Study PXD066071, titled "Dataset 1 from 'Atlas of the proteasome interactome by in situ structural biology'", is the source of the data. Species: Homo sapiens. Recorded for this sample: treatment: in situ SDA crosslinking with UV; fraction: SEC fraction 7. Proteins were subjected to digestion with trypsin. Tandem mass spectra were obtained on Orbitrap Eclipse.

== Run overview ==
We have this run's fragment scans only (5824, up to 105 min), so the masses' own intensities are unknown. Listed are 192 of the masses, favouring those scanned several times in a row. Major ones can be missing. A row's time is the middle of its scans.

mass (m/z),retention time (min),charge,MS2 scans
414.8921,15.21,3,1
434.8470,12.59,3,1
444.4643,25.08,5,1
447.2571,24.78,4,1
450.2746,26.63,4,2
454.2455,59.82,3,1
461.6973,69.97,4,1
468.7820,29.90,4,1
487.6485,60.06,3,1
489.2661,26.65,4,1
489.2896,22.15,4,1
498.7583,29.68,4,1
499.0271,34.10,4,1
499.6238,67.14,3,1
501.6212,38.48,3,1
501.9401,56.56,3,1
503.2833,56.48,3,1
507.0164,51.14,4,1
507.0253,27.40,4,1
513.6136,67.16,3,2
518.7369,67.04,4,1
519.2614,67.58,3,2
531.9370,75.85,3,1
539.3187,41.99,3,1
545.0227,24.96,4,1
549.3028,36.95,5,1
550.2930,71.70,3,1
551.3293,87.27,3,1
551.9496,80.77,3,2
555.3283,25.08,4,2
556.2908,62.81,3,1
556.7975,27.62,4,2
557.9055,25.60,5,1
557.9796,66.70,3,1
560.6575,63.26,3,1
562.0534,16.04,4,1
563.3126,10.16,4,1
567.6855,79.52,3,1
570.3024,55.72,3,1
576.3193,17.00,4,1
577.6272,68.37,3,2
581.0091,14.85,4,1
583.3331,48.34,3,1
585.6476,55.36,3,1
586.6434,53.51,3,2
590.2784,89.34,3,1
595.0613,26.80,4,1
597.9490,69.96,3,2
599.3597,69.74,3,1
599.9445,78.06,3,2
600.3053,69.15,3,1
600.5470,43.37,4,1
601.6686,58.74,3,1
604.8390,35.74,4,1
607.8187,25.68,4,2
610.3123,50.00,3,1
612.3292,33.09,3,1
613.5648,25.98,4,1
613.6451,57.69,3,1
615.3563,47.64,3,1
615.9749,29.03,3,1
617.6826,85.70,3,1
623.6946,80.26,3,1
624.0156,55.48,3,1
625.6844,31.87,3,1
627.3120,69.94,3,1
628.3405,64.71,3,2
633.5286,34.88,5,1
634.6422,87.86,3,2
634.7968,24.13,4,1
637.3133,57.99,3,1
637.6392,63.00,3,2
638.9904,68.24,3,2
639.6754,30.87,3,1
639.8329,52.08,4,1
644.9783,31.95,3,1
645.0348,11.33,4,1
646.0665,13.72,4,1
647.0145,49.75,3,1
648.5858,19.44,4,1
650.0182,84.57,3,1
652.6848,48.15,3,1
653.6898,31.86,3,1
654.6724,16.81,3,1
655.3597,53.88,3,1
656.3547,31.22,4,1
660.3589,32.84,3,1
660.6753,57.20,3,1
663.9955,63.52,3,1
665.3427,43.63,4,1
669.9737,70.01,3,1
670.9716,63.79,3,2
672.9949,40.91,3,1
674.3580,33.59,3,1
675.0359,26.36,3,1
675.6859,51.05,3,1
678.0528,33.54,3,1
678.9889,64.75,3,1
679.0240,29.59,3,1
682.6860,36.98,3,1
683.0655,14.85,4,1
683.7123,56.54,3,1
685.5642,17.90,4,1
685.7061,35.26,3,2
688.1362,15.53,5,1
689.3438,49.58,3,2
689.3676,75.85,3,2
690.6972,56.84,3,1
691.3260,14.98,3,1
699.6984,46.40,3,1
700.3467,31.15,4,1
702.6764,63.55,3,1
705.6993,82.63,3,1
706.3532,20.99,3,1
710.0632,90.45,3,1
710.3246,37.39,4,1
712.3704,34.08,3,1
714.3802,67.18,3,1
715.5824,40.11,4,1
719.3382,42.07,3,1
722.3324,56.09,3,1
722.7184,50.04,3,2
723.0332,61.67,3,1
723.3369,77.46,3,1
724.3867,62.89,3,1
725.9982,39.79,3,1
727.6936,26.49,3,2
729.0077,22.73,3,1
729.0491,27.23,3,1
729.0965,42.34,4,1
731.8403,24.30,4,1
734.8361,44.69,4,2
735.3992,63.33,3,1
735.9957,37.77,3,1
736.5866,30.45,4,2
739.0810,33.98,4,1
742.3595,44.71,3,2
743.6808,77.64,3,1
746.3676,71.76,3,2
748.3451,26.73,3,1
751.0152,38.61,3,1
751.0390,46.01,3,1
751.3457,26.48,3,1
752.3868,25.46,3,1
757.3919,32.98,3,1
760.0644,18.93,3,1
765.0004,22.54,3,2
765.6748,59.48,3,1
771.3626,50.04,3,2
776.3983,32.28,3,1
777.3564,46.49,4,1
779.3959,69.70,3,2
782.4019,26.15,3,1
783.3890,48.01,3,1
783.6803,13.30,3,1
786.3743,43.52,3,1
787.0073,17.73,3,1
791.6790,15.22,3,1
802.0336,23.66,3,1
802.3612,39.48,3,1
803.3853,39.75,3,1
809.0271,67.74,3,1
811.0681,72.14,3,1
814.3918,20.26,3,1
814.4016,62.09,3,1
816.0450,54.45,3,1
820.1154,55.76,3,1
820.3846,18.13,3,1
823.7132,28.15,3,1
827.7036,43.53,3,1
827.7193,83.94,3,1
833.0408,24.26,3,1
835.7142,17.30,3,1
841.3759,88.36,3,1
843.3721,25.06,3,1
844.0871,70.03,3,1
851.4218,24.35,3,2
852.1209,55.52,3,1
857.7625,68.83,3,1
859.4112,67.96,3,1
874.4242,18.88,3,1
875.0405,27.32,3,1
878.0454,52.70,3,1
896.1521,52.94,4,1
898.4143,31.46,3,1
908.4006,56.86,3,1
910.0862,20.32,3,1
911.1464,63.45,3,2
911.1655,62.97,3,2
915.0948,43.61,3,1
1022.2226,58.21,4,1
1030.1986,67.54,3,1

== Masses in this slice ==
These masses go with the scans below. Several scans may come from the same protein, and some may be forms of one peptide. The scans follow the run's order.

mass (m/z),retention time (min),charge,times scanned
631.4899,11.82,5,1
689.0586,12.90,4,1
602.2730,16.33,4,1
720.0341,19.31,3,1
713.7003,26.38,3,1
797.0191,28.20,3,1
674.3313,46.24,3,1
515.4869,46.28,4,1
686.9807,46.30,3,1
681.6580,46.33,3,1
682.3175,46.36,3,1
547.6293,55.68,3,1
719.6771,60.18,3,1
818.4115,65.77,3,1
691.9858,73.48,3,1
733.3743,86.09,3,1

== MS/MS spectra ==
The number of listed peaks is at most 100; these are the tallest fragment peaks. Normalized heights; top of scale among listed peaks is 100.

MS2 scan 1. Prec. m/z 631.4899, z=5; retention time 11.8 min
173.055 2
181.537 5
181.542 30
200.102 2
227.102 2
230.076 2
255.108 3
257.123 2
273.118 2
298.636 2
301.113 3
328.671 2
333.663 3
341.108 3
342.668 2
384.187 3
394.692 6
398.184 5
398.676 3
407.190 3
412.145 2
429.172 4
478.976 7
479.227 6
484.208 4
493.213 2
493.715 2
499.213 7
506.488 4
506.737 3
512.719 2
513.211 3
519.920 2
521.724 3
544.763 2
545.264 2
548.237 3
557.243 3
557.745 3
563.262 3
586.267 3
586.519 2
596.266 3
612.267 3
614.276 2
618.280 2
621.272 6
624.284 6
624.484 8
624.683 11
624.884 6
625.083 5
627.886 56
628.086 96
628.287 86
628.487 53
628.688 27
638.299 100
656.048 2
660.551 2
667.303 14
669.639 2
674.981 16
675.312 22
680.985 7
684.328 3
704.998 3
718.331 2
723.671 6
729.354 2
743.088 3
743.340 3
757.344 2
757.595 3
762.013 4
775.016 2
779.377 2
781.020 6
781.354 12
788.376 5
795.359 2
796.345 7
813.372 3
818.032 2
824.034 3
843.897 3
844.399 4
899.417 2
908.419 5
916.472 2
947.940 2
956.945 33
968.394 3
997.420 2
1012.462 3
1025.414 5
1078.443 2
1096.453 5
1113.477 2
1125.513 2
Ranking:
- QGSKDPAEGDGAQPEETPRDGDKPEETQGK (probable, 90%)
Annotated peaks: 788.38: y7 | 394.69: y7^2 | 916.47: y8 | 544.76: y10^2 | 779.38: y14^2 | 519.92: y14^3 | 843.90: y15^2 | 908.42: y16^2 | 956.95: y17^2 | 638.30: y17^3 | 680.99: y18^3 | 723.67: y20^3 | 762.01: y21^3 | 781.02: y22^3 | 824.03: y23^3 | 273.12: b3 | 684.33: b7 | 342.67: b7^2 | 813.37: b8 | 407.19: b8^2 | 493.21: b10^2 | 521.72: b11^2 | 1113.48: b12 | 557.24: b12^2 | 621.27: b13^2 | 899.42: y16-18^2 | 947.94: y17-18^2 | 1012.46: y18-17^2 | 255.11: b3-18 | 384.19: b4-17 | 499.21: b5-17 | 596.27: b6-17 | 298.64: b6-17^2 | 667.30: b7-17 | 333.66: b7-18^2 | 795.36: b8-18 | 796.35: b8-17 | 398.18: b8-18^2 | 398.68: b8-17^2 | 968.39: b10-17 | 484.21: b10-18^2 | 1025.41: b11-17 | 512.72: b11-18^2 | 513.21: b11-17^2 | 1096.45: b12-17 | 548.24: b12-18^2 | 612.27: b13-18^2 | 627.89: prec-18^5 | 628.09: prec-17^5 | 173.06: GD internal | 200.10: AQ internal | 227.10: PE internal | 230.08: GDG internal | 257.12: GAQ internal | 301.11: GDGA internal | 493.72: b10^2 13C | 545.26: y10^2 13C | 557.75: b12^2 13C | 628.29: prec-17^5 13C | 628.49: prec-17^5 13C2 | 628.69: prec-17^5 13C3 | 781.35: y22^3 13C | 844.40: y15^2 13C

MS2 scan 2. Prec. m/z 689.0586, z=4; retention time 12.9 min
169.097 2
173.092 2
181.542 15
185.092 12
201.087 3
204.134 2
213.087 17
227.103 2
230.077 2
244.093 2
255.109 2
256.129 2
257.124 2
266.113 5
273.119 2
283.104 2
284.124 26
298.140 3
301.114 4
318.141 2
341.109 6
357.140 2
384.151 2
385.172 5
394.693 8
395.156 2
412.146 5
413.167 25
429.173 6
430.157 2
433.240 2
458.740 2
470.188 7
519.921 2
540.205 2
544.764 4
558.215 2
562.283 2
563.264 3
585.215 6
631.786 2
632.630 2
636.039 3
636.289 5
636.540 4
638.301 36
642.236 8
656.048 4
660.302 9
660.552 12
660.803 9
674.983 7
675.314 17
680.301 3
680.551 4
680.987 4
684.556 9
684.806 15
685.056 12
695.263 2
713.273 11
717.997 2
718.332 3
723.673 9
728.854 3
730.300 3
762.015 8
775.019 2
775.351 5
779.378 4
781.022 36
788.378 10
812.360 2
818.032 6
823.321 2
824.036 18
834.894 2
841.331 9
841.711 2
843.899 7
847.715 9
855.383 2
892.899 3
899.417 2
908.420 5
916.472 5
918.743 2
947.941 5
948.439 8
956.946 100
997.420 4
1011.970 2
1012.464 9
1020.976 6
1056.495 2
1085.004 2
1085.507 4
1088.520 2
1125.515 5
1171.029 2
Relative to scan 1, the neutral mass is about 400.21 Da lighter. Shared peaks include that scan's y16^2, y17^2, y17^3, y18^3, y20^3, y21^3, y22^3 and y23^3. Shifted by that mass: that scan's b7 to 284.12 (b3 here), b8 to 413.17 (b4 here), b12 to 713.27 (b8 here).
Ranking:
- DPAEGDGAQPEETPRDGDKPEETQGK (secure, 99%)
Annotated peaks: 204.13: y2 | 433.24: y4 | 562.28: y5 | 788.38: y7 | 394.69: y7^2 | 916.47: y8 | 458.74: y8^2 | 1088.52: y10 | 544.76: y10^2 | 728.85: y13^2 | 779.38: y14^2 | 519.92: y14^3 | 843.90: y15^2 | 908.42: y16^2 | 956.95: y17^2 | 638.30: y17^3 | 1020.98: y18^2 | 680.99: y18^3 | 1056.50: y19^2 | 1085.00: y20^2 | 723.67: y20^3 | 762.02: y21^3 | 1171.03: y22^2 | 781.02: y22^3 | 824.04: y23^3 | 847.72: y24^3 | 636.04: y24^4 | 660.30: y25^4 | 213.09: b2 | 284.12: b3 | 413.17: b4 | 470.19: b5 | 585.22: b6 | 642.24: b7 | 713.27: b8 | 841.33: b9 | 834.89: y15-18^2 | 899.42: y16-18^2 | 947.94: y17-18^2 | 948.44: y17-17^2 | 1011.97: y18-18^2 | 1012.46: y18-17^2 | 266.11: b3-18 | 395.16: b4-18 | 695.26: b8-18 | 823.32: b9-18 | 185.09: a2 | 256.13: a3 | 385.17: a4 | 684.56: prec-18^4 | 684.81: prec-17^4 | 169.10: PA internal | 173.09: AE-28 internal | 201.09: AE internal | 227.10: PE internal | 230.08: GDG internal | 244.09: DGA internal | 257.12: GAQ internal | 298.14: PAE internal | 301.11: GDGA internal | 636.29: y24^4 13C | 636.54: y24^4 13C2 | 660.55: y25^4 13C | 660.80: y25^4 13C2 | 685.06: prec-17^4 13C | 1085.51: y20^2 13C

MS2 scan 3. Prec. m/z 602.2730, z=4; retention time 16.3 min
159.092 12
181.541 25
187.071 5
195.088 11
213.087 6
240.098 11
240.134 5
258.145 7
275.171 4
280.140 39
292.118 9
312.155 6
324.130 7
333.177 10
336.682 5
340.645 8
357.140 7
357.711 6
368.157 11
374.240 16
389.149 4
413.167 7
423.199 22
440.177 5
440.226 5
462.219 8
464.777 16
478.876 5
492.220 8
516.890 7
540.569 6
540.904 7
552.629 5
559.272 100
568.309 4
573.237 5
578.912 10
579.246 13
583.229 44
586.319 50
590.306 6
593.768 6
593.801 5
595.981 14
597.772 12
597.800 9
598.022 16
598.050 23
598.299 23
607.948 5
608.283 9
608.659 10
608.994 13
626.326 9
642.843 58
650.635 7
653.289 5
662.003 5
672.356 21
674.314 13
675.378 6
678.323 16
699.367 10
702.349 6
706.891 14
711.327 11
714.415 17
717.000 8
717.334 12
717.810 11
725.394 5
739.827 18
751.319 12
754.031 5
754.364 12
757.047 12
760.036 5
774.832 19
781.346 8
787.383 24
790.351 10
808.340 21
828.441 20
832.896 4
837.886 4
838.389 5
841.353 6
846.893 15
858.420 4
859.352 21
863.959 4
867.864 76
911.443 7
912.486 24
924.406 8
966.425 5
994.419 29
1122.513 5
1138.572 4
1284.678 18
Ranking:
- C[+57.0215]IDHYTKQC[+57.0215]VENADLPEGEK (probable, 90%)
Annotated peaks: 333.18: y3 | 462.22: y4 | 559.27: y5 | 280.14: y5^2 | 672.36: y6 | 336.68: y6^2 | 787.38: y7 | 858.42: y8 | 389.15: b3 | 653.29: b10^2 | 717.81: b11^2 | 478.88: b11^3 | 774.83: b12^2 | 516.89: b12^3 | 540.57: b13^3 | 867.86: b14^2 | 578.91: b14^3 | 924.41: b15^2 | 258.15: y2-18 | 859.35: b14-17^2 | 597.77: prec-18^4 | 413.17: PEGE internal | 540.90: b13^3 13C | 579.25: b14^3 13C | 598.02: prec-18^4 13C

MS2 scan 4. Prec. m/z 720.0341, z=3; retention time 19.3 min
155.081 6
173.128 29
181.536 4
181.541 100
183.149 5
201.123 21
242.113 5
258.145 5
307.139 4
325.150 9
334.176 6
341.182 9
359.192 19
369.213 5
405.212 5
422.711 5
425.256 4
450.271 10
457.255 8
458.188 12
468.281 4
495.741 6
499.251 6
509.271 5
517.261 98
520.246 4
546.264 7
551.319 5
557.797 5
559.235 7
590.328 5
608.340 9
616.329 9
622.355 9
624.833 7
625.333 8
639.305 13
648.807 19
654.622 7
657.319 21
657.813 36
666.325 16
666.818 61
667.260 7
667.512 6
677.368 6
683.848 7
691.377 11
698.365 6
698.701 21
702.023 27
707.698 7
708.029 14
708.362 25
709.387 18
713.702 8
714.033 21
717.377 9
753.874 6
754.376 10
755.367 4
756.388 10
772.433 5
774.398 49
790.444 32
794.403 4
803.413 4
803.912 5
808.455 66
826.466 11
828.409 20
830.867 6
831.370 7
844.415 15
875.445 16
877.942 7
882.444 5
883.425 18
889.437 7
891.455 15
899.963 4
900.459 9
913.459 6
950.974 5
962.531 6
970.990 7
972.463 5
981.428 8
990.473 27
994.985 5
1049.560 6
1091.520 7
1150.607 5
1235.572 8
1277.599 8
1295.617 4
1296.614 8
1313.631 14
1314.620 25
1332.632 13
Ranking:
- TVGTPIASVPGSTN[+0.9840]TGTVPGSEK (secure, 99%)
Annotated peaks: 517.26: y5 | 616.33: y6 | 717.38: y7 | 774.40: y8 | 875.45: y9 | 990.47: y10 | 495.74: y10^2 | 1091.52: y11 | 546.26: y11^2 | 1235.57: y13 | 1332.63: y14 | 666.82: y14^2 | 900.46: y19^2 | 950.97: y20^2 | 201.12: b2 | 258.15: b3 | 359.19: b4 | 826.47: b9 | 499.25: y5-18 | 756.39: y8-18 | 972.46: y10-18 | 1314.62: y14-18 | 657.81: y14-18^2 | 891.46: y19-18^2 | 341.18: b4-18 | 551.32: b6-18 | 622.36: b7-18 | 709.39: b8-18 | 808.46: b9-18 | 962.53: b11-18 | 1049.56: b12-18 | 1150.61: b13-18 | 173.13: a2 | 714.03: prec-18^3 | 155.08: PG internal | 242.11: PGS internal | 369.21: GTPI internal | 458.19: PGSTN[+0.9840] internal | 468.28: PIASV internal | 559.24: PGSTN[+0.9840]T internal

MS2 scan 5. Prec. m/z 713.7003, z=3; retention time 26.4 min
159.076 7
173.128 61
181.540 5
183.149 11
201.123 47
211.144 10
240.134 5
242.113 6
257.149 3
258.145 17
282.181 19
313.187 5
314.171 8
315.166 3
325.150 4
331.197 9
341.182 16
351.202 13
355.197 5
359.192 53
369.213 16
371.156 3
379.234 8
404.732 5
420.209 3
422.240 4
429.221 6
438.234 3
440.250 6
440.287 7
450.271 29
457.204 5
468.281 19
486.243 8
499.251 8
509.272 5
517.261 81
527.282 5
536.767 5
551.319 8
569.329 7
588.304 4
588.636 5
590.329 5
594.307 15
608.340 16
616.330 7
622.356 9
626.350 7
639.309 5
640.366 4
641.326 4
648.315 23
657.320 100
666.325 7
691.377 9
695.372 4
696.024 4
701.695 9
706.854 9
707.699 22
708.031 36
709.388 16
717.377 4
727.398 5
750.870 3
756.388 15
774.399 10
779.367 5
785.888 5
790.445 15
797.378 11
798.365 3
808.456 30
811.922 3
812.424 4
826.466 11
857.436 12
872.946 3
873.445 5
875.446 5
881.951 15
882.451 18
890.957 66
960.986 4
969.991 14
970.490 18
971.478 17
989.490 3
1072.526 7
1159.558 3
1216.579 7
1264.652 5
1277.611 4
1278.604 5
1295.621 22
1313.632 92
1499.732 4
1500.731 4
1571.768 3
Ranking: no reliable match

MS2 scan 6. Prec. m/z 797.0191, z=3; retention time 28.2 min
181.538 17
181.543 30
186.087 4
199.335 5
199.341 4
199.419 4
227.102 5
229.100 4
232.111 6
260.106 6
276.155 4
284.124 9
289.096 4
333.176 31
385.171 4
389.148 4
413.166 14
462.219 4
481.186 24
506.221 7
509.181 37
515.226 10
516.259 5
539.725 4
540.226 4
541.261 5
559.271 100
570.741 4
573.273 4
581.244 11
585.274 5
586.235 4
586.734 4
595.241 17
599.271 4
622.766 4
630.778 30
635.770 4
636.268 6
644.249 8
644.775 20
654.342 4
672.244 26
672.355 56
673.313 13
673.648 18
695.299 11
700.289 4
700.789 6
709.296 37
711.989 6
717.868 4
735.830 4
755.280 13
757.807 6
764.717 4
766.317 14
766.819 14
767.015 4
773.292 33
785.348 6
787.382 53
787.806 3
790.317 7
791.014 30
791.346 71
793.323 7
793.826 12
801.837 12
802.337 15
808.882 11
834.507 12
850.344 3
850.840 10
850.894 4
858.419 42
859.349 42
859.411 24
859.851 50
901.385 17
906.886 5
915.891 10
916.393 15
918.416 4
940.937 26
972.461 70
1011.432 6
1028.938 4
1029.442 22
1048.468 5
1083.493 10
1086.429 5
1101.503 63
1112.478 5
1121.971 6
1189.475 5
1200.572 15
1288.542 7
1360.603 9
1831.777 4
Compared with scan 3, the neutral mass is about 17.03 Da lighter. Recurring here: scan 3's y3, y4, y5, y6, y7 and y8. Shifted by that mass, divided by the ion's charge: scan 3's b10^2 to 644.78, b11^2 to 709.30, b12^2 to 766.32, b14^2 to 859.35, b15^2 to 915.89.
Ranking:
- C[+39.9949]IDHYTKQC[+57.0215]VENADLPEGEK (favoured, 70%)
Annotated peaks: 276.16: y2 | 333.18: y3 | 462.22: y4 | 559.27: y5 | 672.36: y6 | 787.38: y7 | 858.42: y8 | 972.46: y9 | 1101.50: y10 | 1200.57: y11 | 1360.60: y12 | 808.88: y14^2 | 859.41: y15^2 | 940.94: y16^2 | 673.31: y17^3 | 509.18: b4 | 672.24: b5 | 773.29: b6 | 901.39: b7 | 1029.44: b8 | 515.23: b8^2 | 1189.48: b9 | 595.24: b9^2 | 1288.54: b10 | 644.78: b10^2 | 709.30: b11^2 | 766.32: b12^2 | 801.84: b13^2 | 859.35: b14^2 | 915.89: b15^2 | 1028.94: b17^2 | 1121.97: b19^2 | 541.26: y5-18 | 654.34: y6-18 | 1083.49: y10-18 | 735.83: y13-18^2 | 850.89: y15-17^2 | 755.28: b6-18 | 1011.43: b8-18 | 506.22: b8-18^2 | 586.24: b9-18^2 | 635.77: b10-18^2 | 700.29: b11-18^2 | 700.79: b11-17^2 | 757.81: b12-17^2 | 793.32: b13-17^2 | 850.34: b14-18^2 | 850.84: b14-17^2 | 906.89: b15-18^2 | 229.10: a2 | 481.19: a4 | 644.25: a5 | 791.01: prec-18^3 | 791.35: prec-17^3 | 186.09: NA internal | 227.10: PE internal | 232.11: C[+57.0215]V-28 internal | 260.11: C[+57.0215]V internal | 284.12: PEG internal | 289.10: QC[+57.0215] internal | 389.15: C[+57.0215]VE internal | 413.17: PEGE internal | 516.26: KQC[+57.0215]V internal | 586.73: b9-18^2 13C | 636.27: b10-18^2 13C | 673.65: y17^3 13C | 766.82: b12^2 13C | 793.83: b13-17^2 13C | 802.34: b13^2 13C | 859.85: b14^2 13C | 916.39: b15^2 13C

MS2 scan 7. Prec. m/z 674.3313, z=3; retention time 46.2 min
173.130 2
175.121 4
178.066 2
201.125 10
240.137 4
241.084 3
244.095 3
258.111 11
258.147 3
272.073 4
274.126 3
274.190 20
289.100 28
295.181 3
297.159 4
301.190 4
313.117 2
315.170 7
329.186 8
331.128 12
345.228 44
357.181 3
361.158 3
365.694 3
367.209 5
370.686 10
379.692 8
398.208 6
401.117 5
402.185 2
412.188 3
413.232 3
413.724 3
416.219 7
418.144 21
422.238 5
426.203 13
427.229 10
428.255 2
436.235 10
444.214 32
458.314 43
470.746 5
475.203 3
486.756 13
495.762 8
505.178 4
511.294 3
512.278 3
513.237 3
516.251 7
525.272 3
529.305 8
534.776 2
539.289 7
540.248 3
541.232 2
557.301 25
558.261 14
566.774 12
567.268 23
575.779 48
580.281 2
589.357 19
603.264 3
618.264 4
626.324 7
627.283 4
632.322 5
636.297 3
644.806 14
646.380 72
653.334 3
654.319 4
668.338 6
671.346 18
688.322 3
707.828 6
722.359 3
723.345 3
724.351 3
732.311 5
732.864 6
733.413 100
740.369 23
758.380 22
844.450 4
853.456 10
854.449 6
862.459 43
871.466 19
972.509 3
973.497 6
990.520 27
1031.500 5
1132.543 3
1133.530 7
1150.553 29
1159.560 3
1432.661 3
Ranking:
- ISGADINSIC[+57.0215]QESGMLAVR (secure, 99%)
Annotated peaks: 175.12: y1 | 274.19: y2 | 345.23: y3 | 458.31: y4 | 589.36: y5 | 295.18: y5^2 | 646.38: y6 | 733.41: y7 | 367.21: y7^2 | 862.46: y8 | 990.52: y9 | 495.76: y9^2 | 1150.55: y10 | 575.78: y10^2 | 632.32: y11^2 | 732.86: y13^2 | 201.13: b2 | 258.15: b3 | 329.19: b4 | 444.21: b5 | 557.30: b6 | 671.35: b7 | 758.38: b8 | 871.47: b9 | 1031.50: b10 | 1159.56: b11 | 1432.66: b14 | 844.45: y8-18 | 972.51: y9-18 | 973.50: y9-17 | 486.76: y9-18^2 | 1132.54: y10-18 | 1133.53: y10-17 | 566.77: y10-18^2 | 567.27: y10-17^2 | 724.35: y13-17^2 | 240.14: b3-18 | 426.20: b5-18 | 539.29: b6-18 | 653.33: b7-18 | 654.32: b7-17 | 740.37: b8-18 | 853.46: b9-18 | 854.45: b9-17 | 173.13: a2 | 301.19: a4 | 416.22: a5 | 529.31: a6 | 668.34: prec-18^3 | 244.10: GAD internal | 258.11: QE internal | 274.13: IC[+57.0215] internal | 289.10: C[+57.0215]Q internal | 297.16: INS-18 internal | 315.17: INS internal | 331.13: SGAD internal | 357.18: GADI internal | 361.16: SIC[+57.0215] internal | 402.19: IC[+57.0215]Q internal | 418.14: C[+57.0215]QE internal | 428.26: INSI internal | 475.20: NSIC[+57.0215] internal | 505.18: C[+57.0215]QES internal

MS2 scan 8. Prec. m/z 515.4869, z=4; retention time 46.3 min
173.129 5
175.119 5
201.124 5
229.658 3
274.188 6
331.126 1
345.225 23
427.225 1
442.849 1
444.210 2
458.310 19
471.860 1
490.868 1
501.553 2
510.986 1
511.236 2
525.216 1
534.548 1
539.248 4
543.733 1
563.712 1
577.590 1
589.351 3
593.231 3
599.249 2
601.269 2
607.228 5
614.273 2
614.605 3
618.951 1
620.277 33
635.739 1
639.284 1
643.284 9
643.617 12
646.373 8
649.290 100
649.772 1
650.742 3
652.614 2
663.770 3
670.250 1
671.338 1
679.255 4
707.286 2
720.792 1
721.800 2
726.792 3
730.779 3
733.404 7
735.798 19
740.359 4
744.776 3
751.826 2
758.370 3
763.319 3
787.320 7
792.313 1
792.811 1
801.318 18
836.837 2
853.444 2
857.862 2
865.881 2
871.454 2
Against scan 7, the neutral mass is about 37.95 Da heavier. Shared peaks include that scan's b9, y1, y2, y3, y4, y5, y6 and y7. Shifted by that mass, divided by the ion's charge: scan 7's y13^2 to 751.83.
Ranking:
- ISGADINSIC[+57.0215]QESGMLAVR with a calcium ion in place of two protons (+37.947 Da) (unlocalised) (probable, 90%)
Annotated peaks: 175.12: y1 | 274.19: y2 | 345.23: y3 | 458.31: y4 | 229.66: y4^2 | 589.35: y5 | 646.37: y6 | 733.40: y7 | 751.83: y13^2 | 865.88: y15^2 | 201.12: b2 | 444.21: b5 | 671.34: b7 | 758.37: b8 | 871.45: b9 | 740.36: b8-18 | 853.44: b9-18 | 173.13: a2 | 510.99: prec-18^4 | 511.24: prec-17^4 | 331.13: SGAD internal

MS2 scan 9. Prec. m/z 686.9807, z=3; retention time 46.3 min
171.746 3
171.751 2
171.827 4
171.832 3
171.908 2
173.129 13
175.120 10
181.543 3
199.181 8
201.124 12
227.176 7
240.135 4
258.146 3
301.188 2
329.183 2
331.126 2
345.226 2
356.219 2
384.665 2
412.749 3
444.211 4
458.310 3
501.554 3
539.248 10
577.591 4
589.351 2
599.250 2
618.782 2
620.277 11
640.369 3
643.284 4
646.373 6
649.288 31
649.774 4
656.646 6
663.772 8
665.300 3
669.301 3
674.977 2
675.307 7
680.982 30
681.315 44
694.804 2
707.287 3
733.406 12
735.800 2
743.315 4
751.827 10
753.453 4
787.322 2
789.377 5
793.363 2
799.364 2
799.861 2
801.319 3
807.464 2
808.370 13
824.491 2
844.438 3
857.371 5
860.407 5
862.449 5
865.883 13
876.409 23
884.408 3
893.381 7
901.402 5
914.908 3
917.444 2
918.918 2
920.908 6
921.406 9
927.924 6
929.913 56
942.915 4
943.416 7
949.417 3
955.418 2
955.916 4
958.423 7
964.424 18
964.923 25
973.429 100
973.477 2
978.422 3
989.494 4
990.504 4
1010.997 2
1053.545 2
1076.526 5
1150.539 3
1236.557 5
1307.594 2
Ranking: not identified

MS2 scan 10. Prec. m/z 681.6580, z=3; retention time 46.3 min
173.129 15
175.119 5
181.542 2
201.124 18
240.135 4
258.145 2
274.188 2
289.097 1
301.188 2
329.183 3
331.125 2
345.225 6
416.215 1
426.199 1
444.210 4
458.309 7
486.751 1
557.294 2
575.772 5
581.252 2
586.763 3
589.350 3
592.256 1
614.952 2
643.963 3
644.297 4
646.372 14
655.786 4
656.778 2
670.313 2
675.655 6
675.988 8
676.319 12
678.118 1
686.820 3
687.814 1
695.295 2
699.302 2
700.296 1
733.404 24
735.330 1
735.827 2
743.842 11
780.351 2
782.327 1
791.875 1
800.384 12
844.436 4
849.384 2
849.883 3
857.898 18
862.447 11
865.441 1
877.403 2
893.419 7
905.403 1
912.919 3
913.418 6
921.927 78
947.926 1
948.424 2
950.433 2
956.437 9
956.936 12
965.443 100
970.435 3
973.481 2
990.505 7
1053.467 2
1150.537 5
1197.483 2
Ranking: none found

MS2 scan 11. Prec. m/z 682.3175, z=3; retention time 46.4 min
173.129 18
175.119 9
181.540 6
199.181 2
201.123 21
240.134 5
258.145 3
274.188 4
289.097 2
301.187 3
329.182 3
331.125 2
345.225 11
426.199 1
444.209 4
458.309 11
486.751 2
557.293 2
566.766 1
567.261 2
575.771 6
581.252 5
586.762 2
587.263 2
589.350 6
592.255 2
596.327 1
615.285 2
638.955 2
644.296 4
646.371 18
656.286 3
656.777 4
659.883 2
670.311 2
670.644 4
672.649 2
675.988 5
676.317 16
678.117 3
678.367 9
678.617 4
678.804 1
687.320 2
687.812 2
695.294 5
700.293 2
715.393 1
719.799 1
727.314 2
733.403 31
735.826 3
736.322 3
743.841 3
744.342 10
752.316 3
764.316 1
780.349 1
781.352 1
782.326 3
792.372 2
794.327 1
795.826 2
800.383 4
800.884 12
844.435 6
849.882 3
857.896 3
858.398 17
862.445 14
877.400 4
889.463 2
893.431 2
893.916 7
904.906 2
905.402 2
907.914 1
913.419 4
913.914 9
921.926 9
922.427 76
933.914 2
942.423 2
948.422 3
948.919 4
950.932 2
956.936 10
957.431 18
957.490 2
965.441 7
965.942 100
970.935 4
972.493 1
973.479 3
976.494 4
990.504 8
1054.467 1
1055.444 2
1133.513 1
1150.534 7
Relative to scan 7, the neutral mass is about 23.96 Da heavier. The peaks in common include that scan's y4, y5, y6, y7, y8, y9, y10 and y10^2. Shifted by that mass: that scan's b6 to 581.25, b7 to 695.29, b8 to 782.33, b10 to 1055.44.
Ranking:
- ISGADINSIC[+57.0215]QESGMLAVR, carrying an aluminium ion in place of three protons (+23.958 Da) at an undetermined site (probable, 90%)
Annotated peaks: 175.12: y1 | 274.19: y2 | 345.23: y3 | 458.31: y4 | 589.35: y5 | 646.37: y6 | 733.40: y7 | 862.45: y8 | 990.50: y9 | 1150.53: y10 | 575.77: y10^2 | 201.12: b2 | 258.15: b3 | 329.18: b4 | 581.25: b6 | 695.29: b7 | 782.33: b8 | 1055.44: b10 | 715.39: y7-18 | 844.44: y8-18 | 972.49: y9-18 | 973.48: y9-17 | 486.75: y9-18^2 | 1133.51: y10-17 | 566.77: y10-18^2 | 567.26: y10-17^2 | 849.88: y15-18^2 | 913.91: y17-18^2 | 957.43: y18-18^2 | 240.13: b3-18 | 764.32: b8-18 | 877.40: b9-18 | 173.13: a2 | 301.19: a4 | 676.32: prec-18^3

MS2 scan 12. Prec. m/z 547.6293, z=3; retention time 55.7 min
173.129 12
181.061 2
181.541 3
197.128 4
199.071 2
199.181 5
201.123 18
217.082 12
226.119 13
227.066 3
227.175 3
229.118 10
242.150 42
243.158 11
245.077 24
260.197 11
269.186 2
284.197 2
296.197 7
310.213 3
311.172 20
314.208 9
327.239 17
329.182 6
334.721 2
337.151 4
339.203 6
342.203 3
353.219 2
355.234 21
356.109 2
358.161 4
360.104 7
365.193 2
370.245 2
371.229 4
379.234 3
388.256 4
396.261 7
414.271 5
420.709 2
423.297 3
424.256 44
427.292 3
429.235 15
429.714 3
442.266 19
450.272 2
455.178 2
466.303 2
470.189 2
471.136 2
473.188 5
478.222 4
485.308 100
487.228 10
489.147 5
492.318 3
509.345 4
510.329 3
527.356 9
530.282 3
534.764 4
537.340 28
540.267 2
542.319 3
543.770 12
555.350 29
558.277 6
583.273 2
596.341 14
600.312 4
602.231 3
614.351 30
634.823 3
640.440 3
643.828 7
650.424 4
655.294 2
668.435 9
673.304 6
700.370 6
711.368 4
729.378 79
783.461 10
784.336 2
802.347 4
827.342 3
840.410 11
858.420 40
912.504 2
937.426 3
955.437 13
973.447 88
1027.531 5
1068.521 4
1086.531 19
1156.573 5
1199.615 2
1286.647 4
Ranking:
- AGIISLLDEDEPQLK (secure, 99%)
Annotated peaks: 260.20: y2 | 388.26: y3 | 485.31: y4 | 243.16: y4^2 | 614.35: y5 | 729.38: y6 | 365.19: y6^2 | 858.42: y7 | 429.71: y7^2 | 973.45: y8 | 487.23: y8^2 | 1086.53: y9 | 543.77: y9^2 | 1199.62: y10 | 600.31: y10^2 | 1286.65: y11 | 643.83: y11^2 | 700.37: y12^2 | 242.15: b3 | 355.23: b4 | 442.27: b5 | 555.35: b6 | 668.44: b7 | 783.46: b8 | 912.50: b9 | 1027.53: b10 | 1156.57: b11 | 370.25: y3-18 | 371.23: y3-17 | 596.34: y5-18 | 711.37: y6-18 | 840.41: y7-18 | 420.71: y7-18^2 | 955.44: y8-18 | 478.22: y8-18^2 | 1068.52: y9-18 | 534.76: y9-18^2 | 634.82: y11-18^2 | 424.26: b5-18 | 537.34: b6-18 | 650.42: b7-18 | 327.24: a4 | 414.27: a5 | 527.36: a6 | 640.44: a7 | 173.13: IS-28 internal | 199.18: II-28 internal | 201.12: IS internal | 217.08: DE-28 internal | 226.12: PQ internal | 227.07: DE-18 internal | 227.18: II internal | 229.12: LD internal | 245.08: DE internal | 284.20: GII internal | 296.20: IIS-18 internal | 314.21: IIS internal | 339.20: PQL internal | 342.20: LLD internal | 358.16: LDE internal | 360.10: DED internal | 427.29: IISL internal | 429.24: SLLD internal | 470.19: DEPQ internal | 473.19: LDED internal | 489.15: DEDE internal

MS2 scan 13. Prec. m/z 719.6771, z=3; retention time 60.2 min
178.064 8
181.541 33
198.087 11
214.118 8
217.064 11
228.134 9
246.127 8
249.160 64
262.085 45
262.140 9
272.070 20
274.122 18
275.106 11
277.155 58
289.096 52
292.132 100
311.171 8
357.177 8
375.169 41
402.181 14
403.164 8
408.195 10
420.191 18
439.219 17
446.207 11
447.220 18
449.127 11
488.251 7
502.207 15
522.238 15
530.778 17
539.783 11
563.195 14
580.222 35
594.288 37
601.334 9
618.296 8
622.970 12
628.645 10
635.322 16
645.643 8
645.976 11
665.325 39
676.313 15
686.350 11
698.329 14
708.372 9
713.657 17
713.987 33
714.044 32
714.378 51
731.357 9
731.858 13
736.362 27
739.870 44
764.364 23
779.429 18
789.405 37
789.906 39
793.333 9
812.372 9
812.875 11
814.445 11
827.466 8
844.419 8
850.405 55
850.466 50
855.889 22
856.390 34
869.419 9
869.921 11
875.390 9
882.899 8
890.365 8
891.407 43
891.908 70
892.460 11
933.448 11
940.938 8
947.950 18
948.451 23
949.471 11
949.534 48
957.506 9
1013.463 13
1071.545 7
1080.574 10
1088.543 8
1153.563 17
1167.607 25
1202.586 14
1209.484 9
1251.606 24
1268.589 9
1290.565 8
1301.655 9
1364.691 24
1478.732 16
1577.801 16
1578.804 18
Ranking:
- IYMNLEKPDFINVC[+57.0215]QC[+57.0215]L (secure, 99%)
Annotated peaks: 292.13: y2 | 420.19: y3 | 580.22: y4 | 793.33: y6 | 940.94: y15^2 | 277.16: b2 | 408.20: b3 | 522.24: b4 | 635.32: b5 | 764.36: b6 | 892.46: b7 | 1251.61: b10 | 1364.69: b11 | 1478.73: b12 | 739.87: b12^2 | 1577.80: b13 | 789.41: b13^2 | 869.42: b14^2 | 933.45: b15^2 | 1013.46: b16^2 | 274.12: y2-18 | 402.18: y3-18 | 403.16: y3-17 | 563.20: y4-17 | 618.30: b5-17 | 731.36: b12-17^2 | 249.16: a2 | 357.18: NLE internal | 449.13: C[+57.0215]QC[+57.0215] internal | 488.25: KPDF internal | 502.21: NVC[+57.0215]Q internal | 686.35: PDFINV internal | 731.86: b12-17^2 13C | 789.91: b13^2 13C | 869.92: b14^2 13C | 1578.80: b13 13C

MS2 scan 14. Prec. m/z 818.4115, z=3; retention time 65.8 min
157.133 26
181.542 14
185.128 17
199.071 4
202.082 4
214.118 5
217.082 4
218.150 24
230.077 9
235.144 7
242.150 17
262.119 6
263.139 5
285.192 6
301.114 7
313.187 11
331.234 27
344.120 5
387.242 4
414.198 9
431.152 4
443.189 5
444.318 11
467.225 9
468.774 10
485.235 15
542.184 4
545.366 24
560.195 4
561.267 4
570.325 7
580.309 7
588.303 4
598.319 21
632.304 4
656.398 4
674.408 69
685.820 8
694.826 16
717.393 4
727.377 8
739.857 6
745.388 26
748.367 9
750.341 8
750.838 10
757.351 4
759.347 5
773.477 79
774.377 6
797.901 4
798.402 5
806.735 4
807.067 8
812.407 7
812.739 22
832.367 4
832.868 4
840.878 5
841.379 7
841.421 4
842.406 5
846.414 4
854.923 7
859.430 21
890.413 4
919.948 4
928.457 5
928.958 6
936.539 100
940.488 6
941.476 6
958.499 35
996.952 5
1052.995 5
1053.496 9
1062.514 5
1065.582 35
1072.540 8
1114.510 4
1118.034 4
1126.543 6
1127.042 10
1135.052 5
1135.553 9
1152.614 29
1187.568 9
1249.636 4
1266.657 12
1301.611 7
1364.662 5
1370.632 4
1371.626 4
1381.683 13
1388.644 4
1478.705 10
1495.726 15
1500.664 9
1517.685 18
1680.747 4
Ranking:
- ALGAGDLFNVNDNSEYVETIIAK (secure, 99%)
Annotated peaks: 218.15: y2 | 331.23: y3 | 444.32: y4 | 545.37: y5 | 674.41: y6 | 773.48: y7 | 387.24: y7^2 | 936.54: y8 | 468.77: y8^2 | 1065.58: y9 | 1152.61: y10 | 1266.66: y11 | 1381.68: y12 | 1495.73: y13 | 748.37: y13^2 | 797.90: y14^2 | 854.92: y15^2 | 928.46: y16^2 | 1135.05: y21^2 | 185.13: b2 | 242.15: b3 | 313.19: b4 | 485.24: b6 | 598.32: b7 | 745.39: b8 | 859.43: b9 | 958.50: b10 | 1072.54: b11 | 1187.57: b12 | 1301.61: b13 | 1388.64: b14 | 1517.69: b15 | 1680.75: b16 | 656.40: y6-18 | 1249.64: y11-17 | 1364.66: y12-17 | 1478.71: y13-17 | 739.86: y13-17^2 | 846.41: y15-17^2 | 919.95: y16-17^2 | 1062.51: y19-17^2 | 1126.54: y21-17^2 | 467.23: b6-18 | 580.31: b7-18 | 727.38: b8-18 | 841.42: b9-18 | 842.41: b9-17 | 940.49: b10-18 | 941.48: b10-17 | 1370.63: b14-18 | 1371.63: b14-17 | 1500.66: b15-17 | 157.13: a2 | 285.19: a4 | 570.33: a7 | 717.39: a8 | 812.41: prec-18^3 | 812.74: prec-17^3 | 199.07: SE-18 internal | 202.08: NS internal | 214.12: NV internal | 217.08: SE internal | 230.08: ND internal | 235.14: YV-28 internal | 262.12: FN internal | 263.14: YV internal | 301.11: GAGD internal | 344.12: NDN internal | 431.15: NDNS internal | 443.19: NVND internal | 798.40: y14^2 13C | 928.96: y16^2 13C | 1127.04: y21-17^2 13C | 1135.55: y21^2 13C

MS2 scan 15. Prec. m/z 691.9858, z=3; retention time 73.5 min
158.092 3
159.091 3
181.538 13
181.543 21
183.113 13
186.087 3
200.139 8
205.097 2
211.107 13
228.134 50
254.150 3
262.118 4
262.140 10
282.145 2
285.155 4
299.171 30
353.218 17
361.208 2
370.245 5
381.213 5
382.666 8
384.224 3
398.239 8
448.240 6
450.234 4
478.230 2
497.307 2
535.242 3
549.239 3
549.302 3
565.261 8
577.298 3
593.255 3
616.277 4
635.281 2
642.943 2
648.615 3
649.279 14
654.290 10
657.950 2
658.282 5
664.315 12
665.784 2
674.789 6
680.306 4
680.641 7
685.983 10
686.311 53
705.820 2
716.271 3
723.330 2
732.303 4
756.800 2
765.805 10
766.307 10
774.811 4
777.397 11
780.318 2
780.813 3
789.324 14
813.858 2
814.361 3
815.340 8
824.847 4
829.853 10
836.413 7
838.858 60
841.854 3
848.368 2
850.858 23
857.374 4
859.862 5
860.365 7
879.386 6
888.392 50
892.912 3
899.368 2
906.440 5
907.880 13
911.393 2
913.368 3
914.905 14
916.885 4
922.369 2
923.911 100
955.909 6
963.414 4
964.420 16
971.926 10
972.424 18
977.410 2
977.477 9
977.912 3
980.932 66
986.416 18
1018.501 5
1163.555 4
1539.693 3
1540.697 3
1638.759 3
Ranking:
- LNAVVNDFWAEISESVDK plus a calcium ion in place of two protons (+37.947 Da), site not determined (probable, 90%)
Annotated peaks: 262.14: y2 | 361.21: y3 | 448.24: y4 | 664.32: y6 | 777.40: y7 | 906.44: y8 | 977.48: y9 | 1163.56: y10 | 732.30: y12^2 | 789.32: y13^2 | 838.86: y14^2 | 888.39: y15^2 | 923.91: y16^2 | 616.28: y16^3 | 980.93: y17^2 | 654.29: y17^3 | 228.13: b2 | 299.17: b3 | 398.24: b4 | 497.31: b5 | 911.39: b8 | 780.32: y13-18^2 | 780.81: y13-17^2 | 829.85: y14-18^2 | 879.39: y15-18^2 | 914.91: y16-18^2 | 971.93: y17-18^2 | 972.42: y17-17^2 | 211.11: b2-17 | 282.15: b3-17 | 381.21: b4-17 | 200.14: a2 | 370.25: a4 | 685.98: prec-18^3 | 686.31: prec-17^3 | 158.09: NA-28 internal | 186.09: NA internal | 285.16: NAV internal | 384.22: NAVV internal | 159.09: Imm-W

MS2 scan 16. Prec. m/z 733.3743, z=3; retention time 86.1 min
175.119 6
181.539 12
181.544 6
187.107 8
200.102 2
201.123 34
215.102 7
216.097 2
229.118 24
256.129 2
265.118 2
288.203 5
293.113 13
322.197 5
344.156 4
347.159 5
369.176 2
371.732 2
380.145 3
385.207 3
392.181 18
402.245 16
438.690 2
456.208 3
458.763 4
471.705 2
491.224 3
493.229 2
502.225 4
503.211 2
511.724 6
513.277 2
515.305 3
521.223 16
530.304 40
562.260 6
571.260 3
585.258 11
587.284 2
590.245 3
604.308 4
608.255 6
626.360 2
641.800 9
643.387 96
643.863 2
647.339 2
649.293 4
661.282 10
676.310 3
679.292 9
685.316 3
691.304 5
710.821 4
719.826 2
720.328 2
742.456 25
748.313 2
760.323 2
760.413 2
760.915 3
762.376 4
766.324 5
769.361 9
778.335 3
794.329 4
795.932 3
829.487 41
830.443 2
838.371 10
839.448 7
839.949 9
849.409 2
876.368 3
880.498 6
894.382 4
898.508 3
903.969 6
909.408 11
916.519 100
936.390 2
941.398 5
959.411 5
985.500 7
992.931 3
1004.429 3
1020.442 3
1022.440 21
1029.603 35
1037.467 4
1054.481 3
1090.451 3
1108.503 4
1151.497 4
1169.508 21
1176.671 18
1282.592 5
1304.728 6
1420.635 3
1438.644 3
Ranking:
- DLYESASQQFLSSVIQNLR (secure, 99%)
Annotated peaks: 175.12: y1 | 288.20: y2 | 402.25: y3 | 530.30: y4 | 643.39: y5 | 322.20: y5^2 | 742.46: y6 | 371.73: y6^2 | 829.49: y7 | 916.52: y8 | 458.76: y8^2 | 1029.60: y9 | 515.31: y9^2 | 1176.67: y10 | 1304.73: y11 | 760.41: y13^2 | 795.93: y14^2 | 839.45: y15^2 | 903.97: y16^2 | 985.50: y17^2 | 229.12: b2 | 392.18: b3 | 521.22: b4 | 608.26: b5 | 679.29: b6 | 766.32: b7 | 894.38: b8 | 1022.44: b9 | 1169.51: b10 | 1282.59: b11 | 513.28: y4-17 | 626.36: y5-17 | 898.51: y8-18 | 643.86: y11-18^2 | 830.44: y15-18^2 | 503.21: b4-18 | 590.25: b5-18 | 661.28: b6-18 | 748.31: b7-18 | 876.37: b8-18 | 1004.43: b9-18 | 1151.50: b10-18 | 1438.64: b13-18 | 201.12: a2 | 493.23: a4 | 187.11: SV internal | 216.10: SQ internal | 265.12: YE-28 internal | 293.11: YE internal | 344.16: SQQ internal | 380.15: YES internal | 491.22: SQQF internal | 760.92: y13^2 13C | 839.95: y15^2 13C

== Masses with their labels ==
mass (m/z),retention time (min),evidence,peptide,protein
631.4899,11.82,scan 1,QGSKDPAEGDGAQPEETPRDGDKPEETQGK,GANAB
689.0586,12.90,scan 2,DPAEGDGAQPEETPRDGDKPEETQGK,GANAB
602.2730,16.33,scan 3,C[+57.0215]IDHYTKQC[+57.0215]VENADLPEGEK,PSMD1
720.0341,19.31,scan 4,TVGTPIASVPGSTN[+0.9840]TGTVPGSEK,PSMD1
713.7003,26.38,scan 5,unknown,-
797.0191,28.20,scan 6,C[+39.9949]IDHYTKQC[+57.0215]VENADLPEGEK (uncertain),"PSMD1, if the peptide is right"
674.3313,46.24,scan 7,ISGADINSIC[+57.0215]QESGMLAVR,PSMC4
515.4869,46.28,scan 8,ISGADINSIC[+57.0215]QESGMLAVR with a calcium ion in place of two protons (+37.947 Da) (unlocalised),PSMC4
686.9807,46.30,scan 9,unknown,-
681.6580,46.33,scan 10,unknown,-
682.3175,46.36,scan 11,ISGADINSIC[+57.0215]QESGMLAVR with an aluminium ion in place of three protons (+23.958 Da); the site is not settled,PSMC4
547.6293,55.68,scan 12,AGIISLLDEDEPQLK,PSMD1
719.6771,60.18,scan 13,IYMNLEKPDFINVC[+57.0215]QC[+57.0215]L,PSMD1
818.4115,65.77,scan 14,ALGAGDLFNVNDNSEYVETIIAK,PSMD1
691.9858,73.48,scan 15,LNAVVNDFWAEISESVDK with a calcium ion in place of two protons (+37.947 Da) (unlocalised),PSMD1
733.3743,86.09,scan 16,DLYESASQQFLSSVIQNLR,PSMD1

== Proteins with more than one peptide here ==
- Scans 1 and 2: 2 peptides of Neutral alpha-glucosidase AB (GANAB, Q14697). These scans cover residues 188-217 of its 944 residues.
- Scans 3, 4, 12, 13, 14, 15 and 16: 7 peptides of 26S proteasome non-ATPase regulatory subunit 1 (PSMD1, Q99460). These scans cover residues 6-20, 27-44, 81-123, 204-220 and 251-292 of its 953 residues. Scan 6 may belong here too.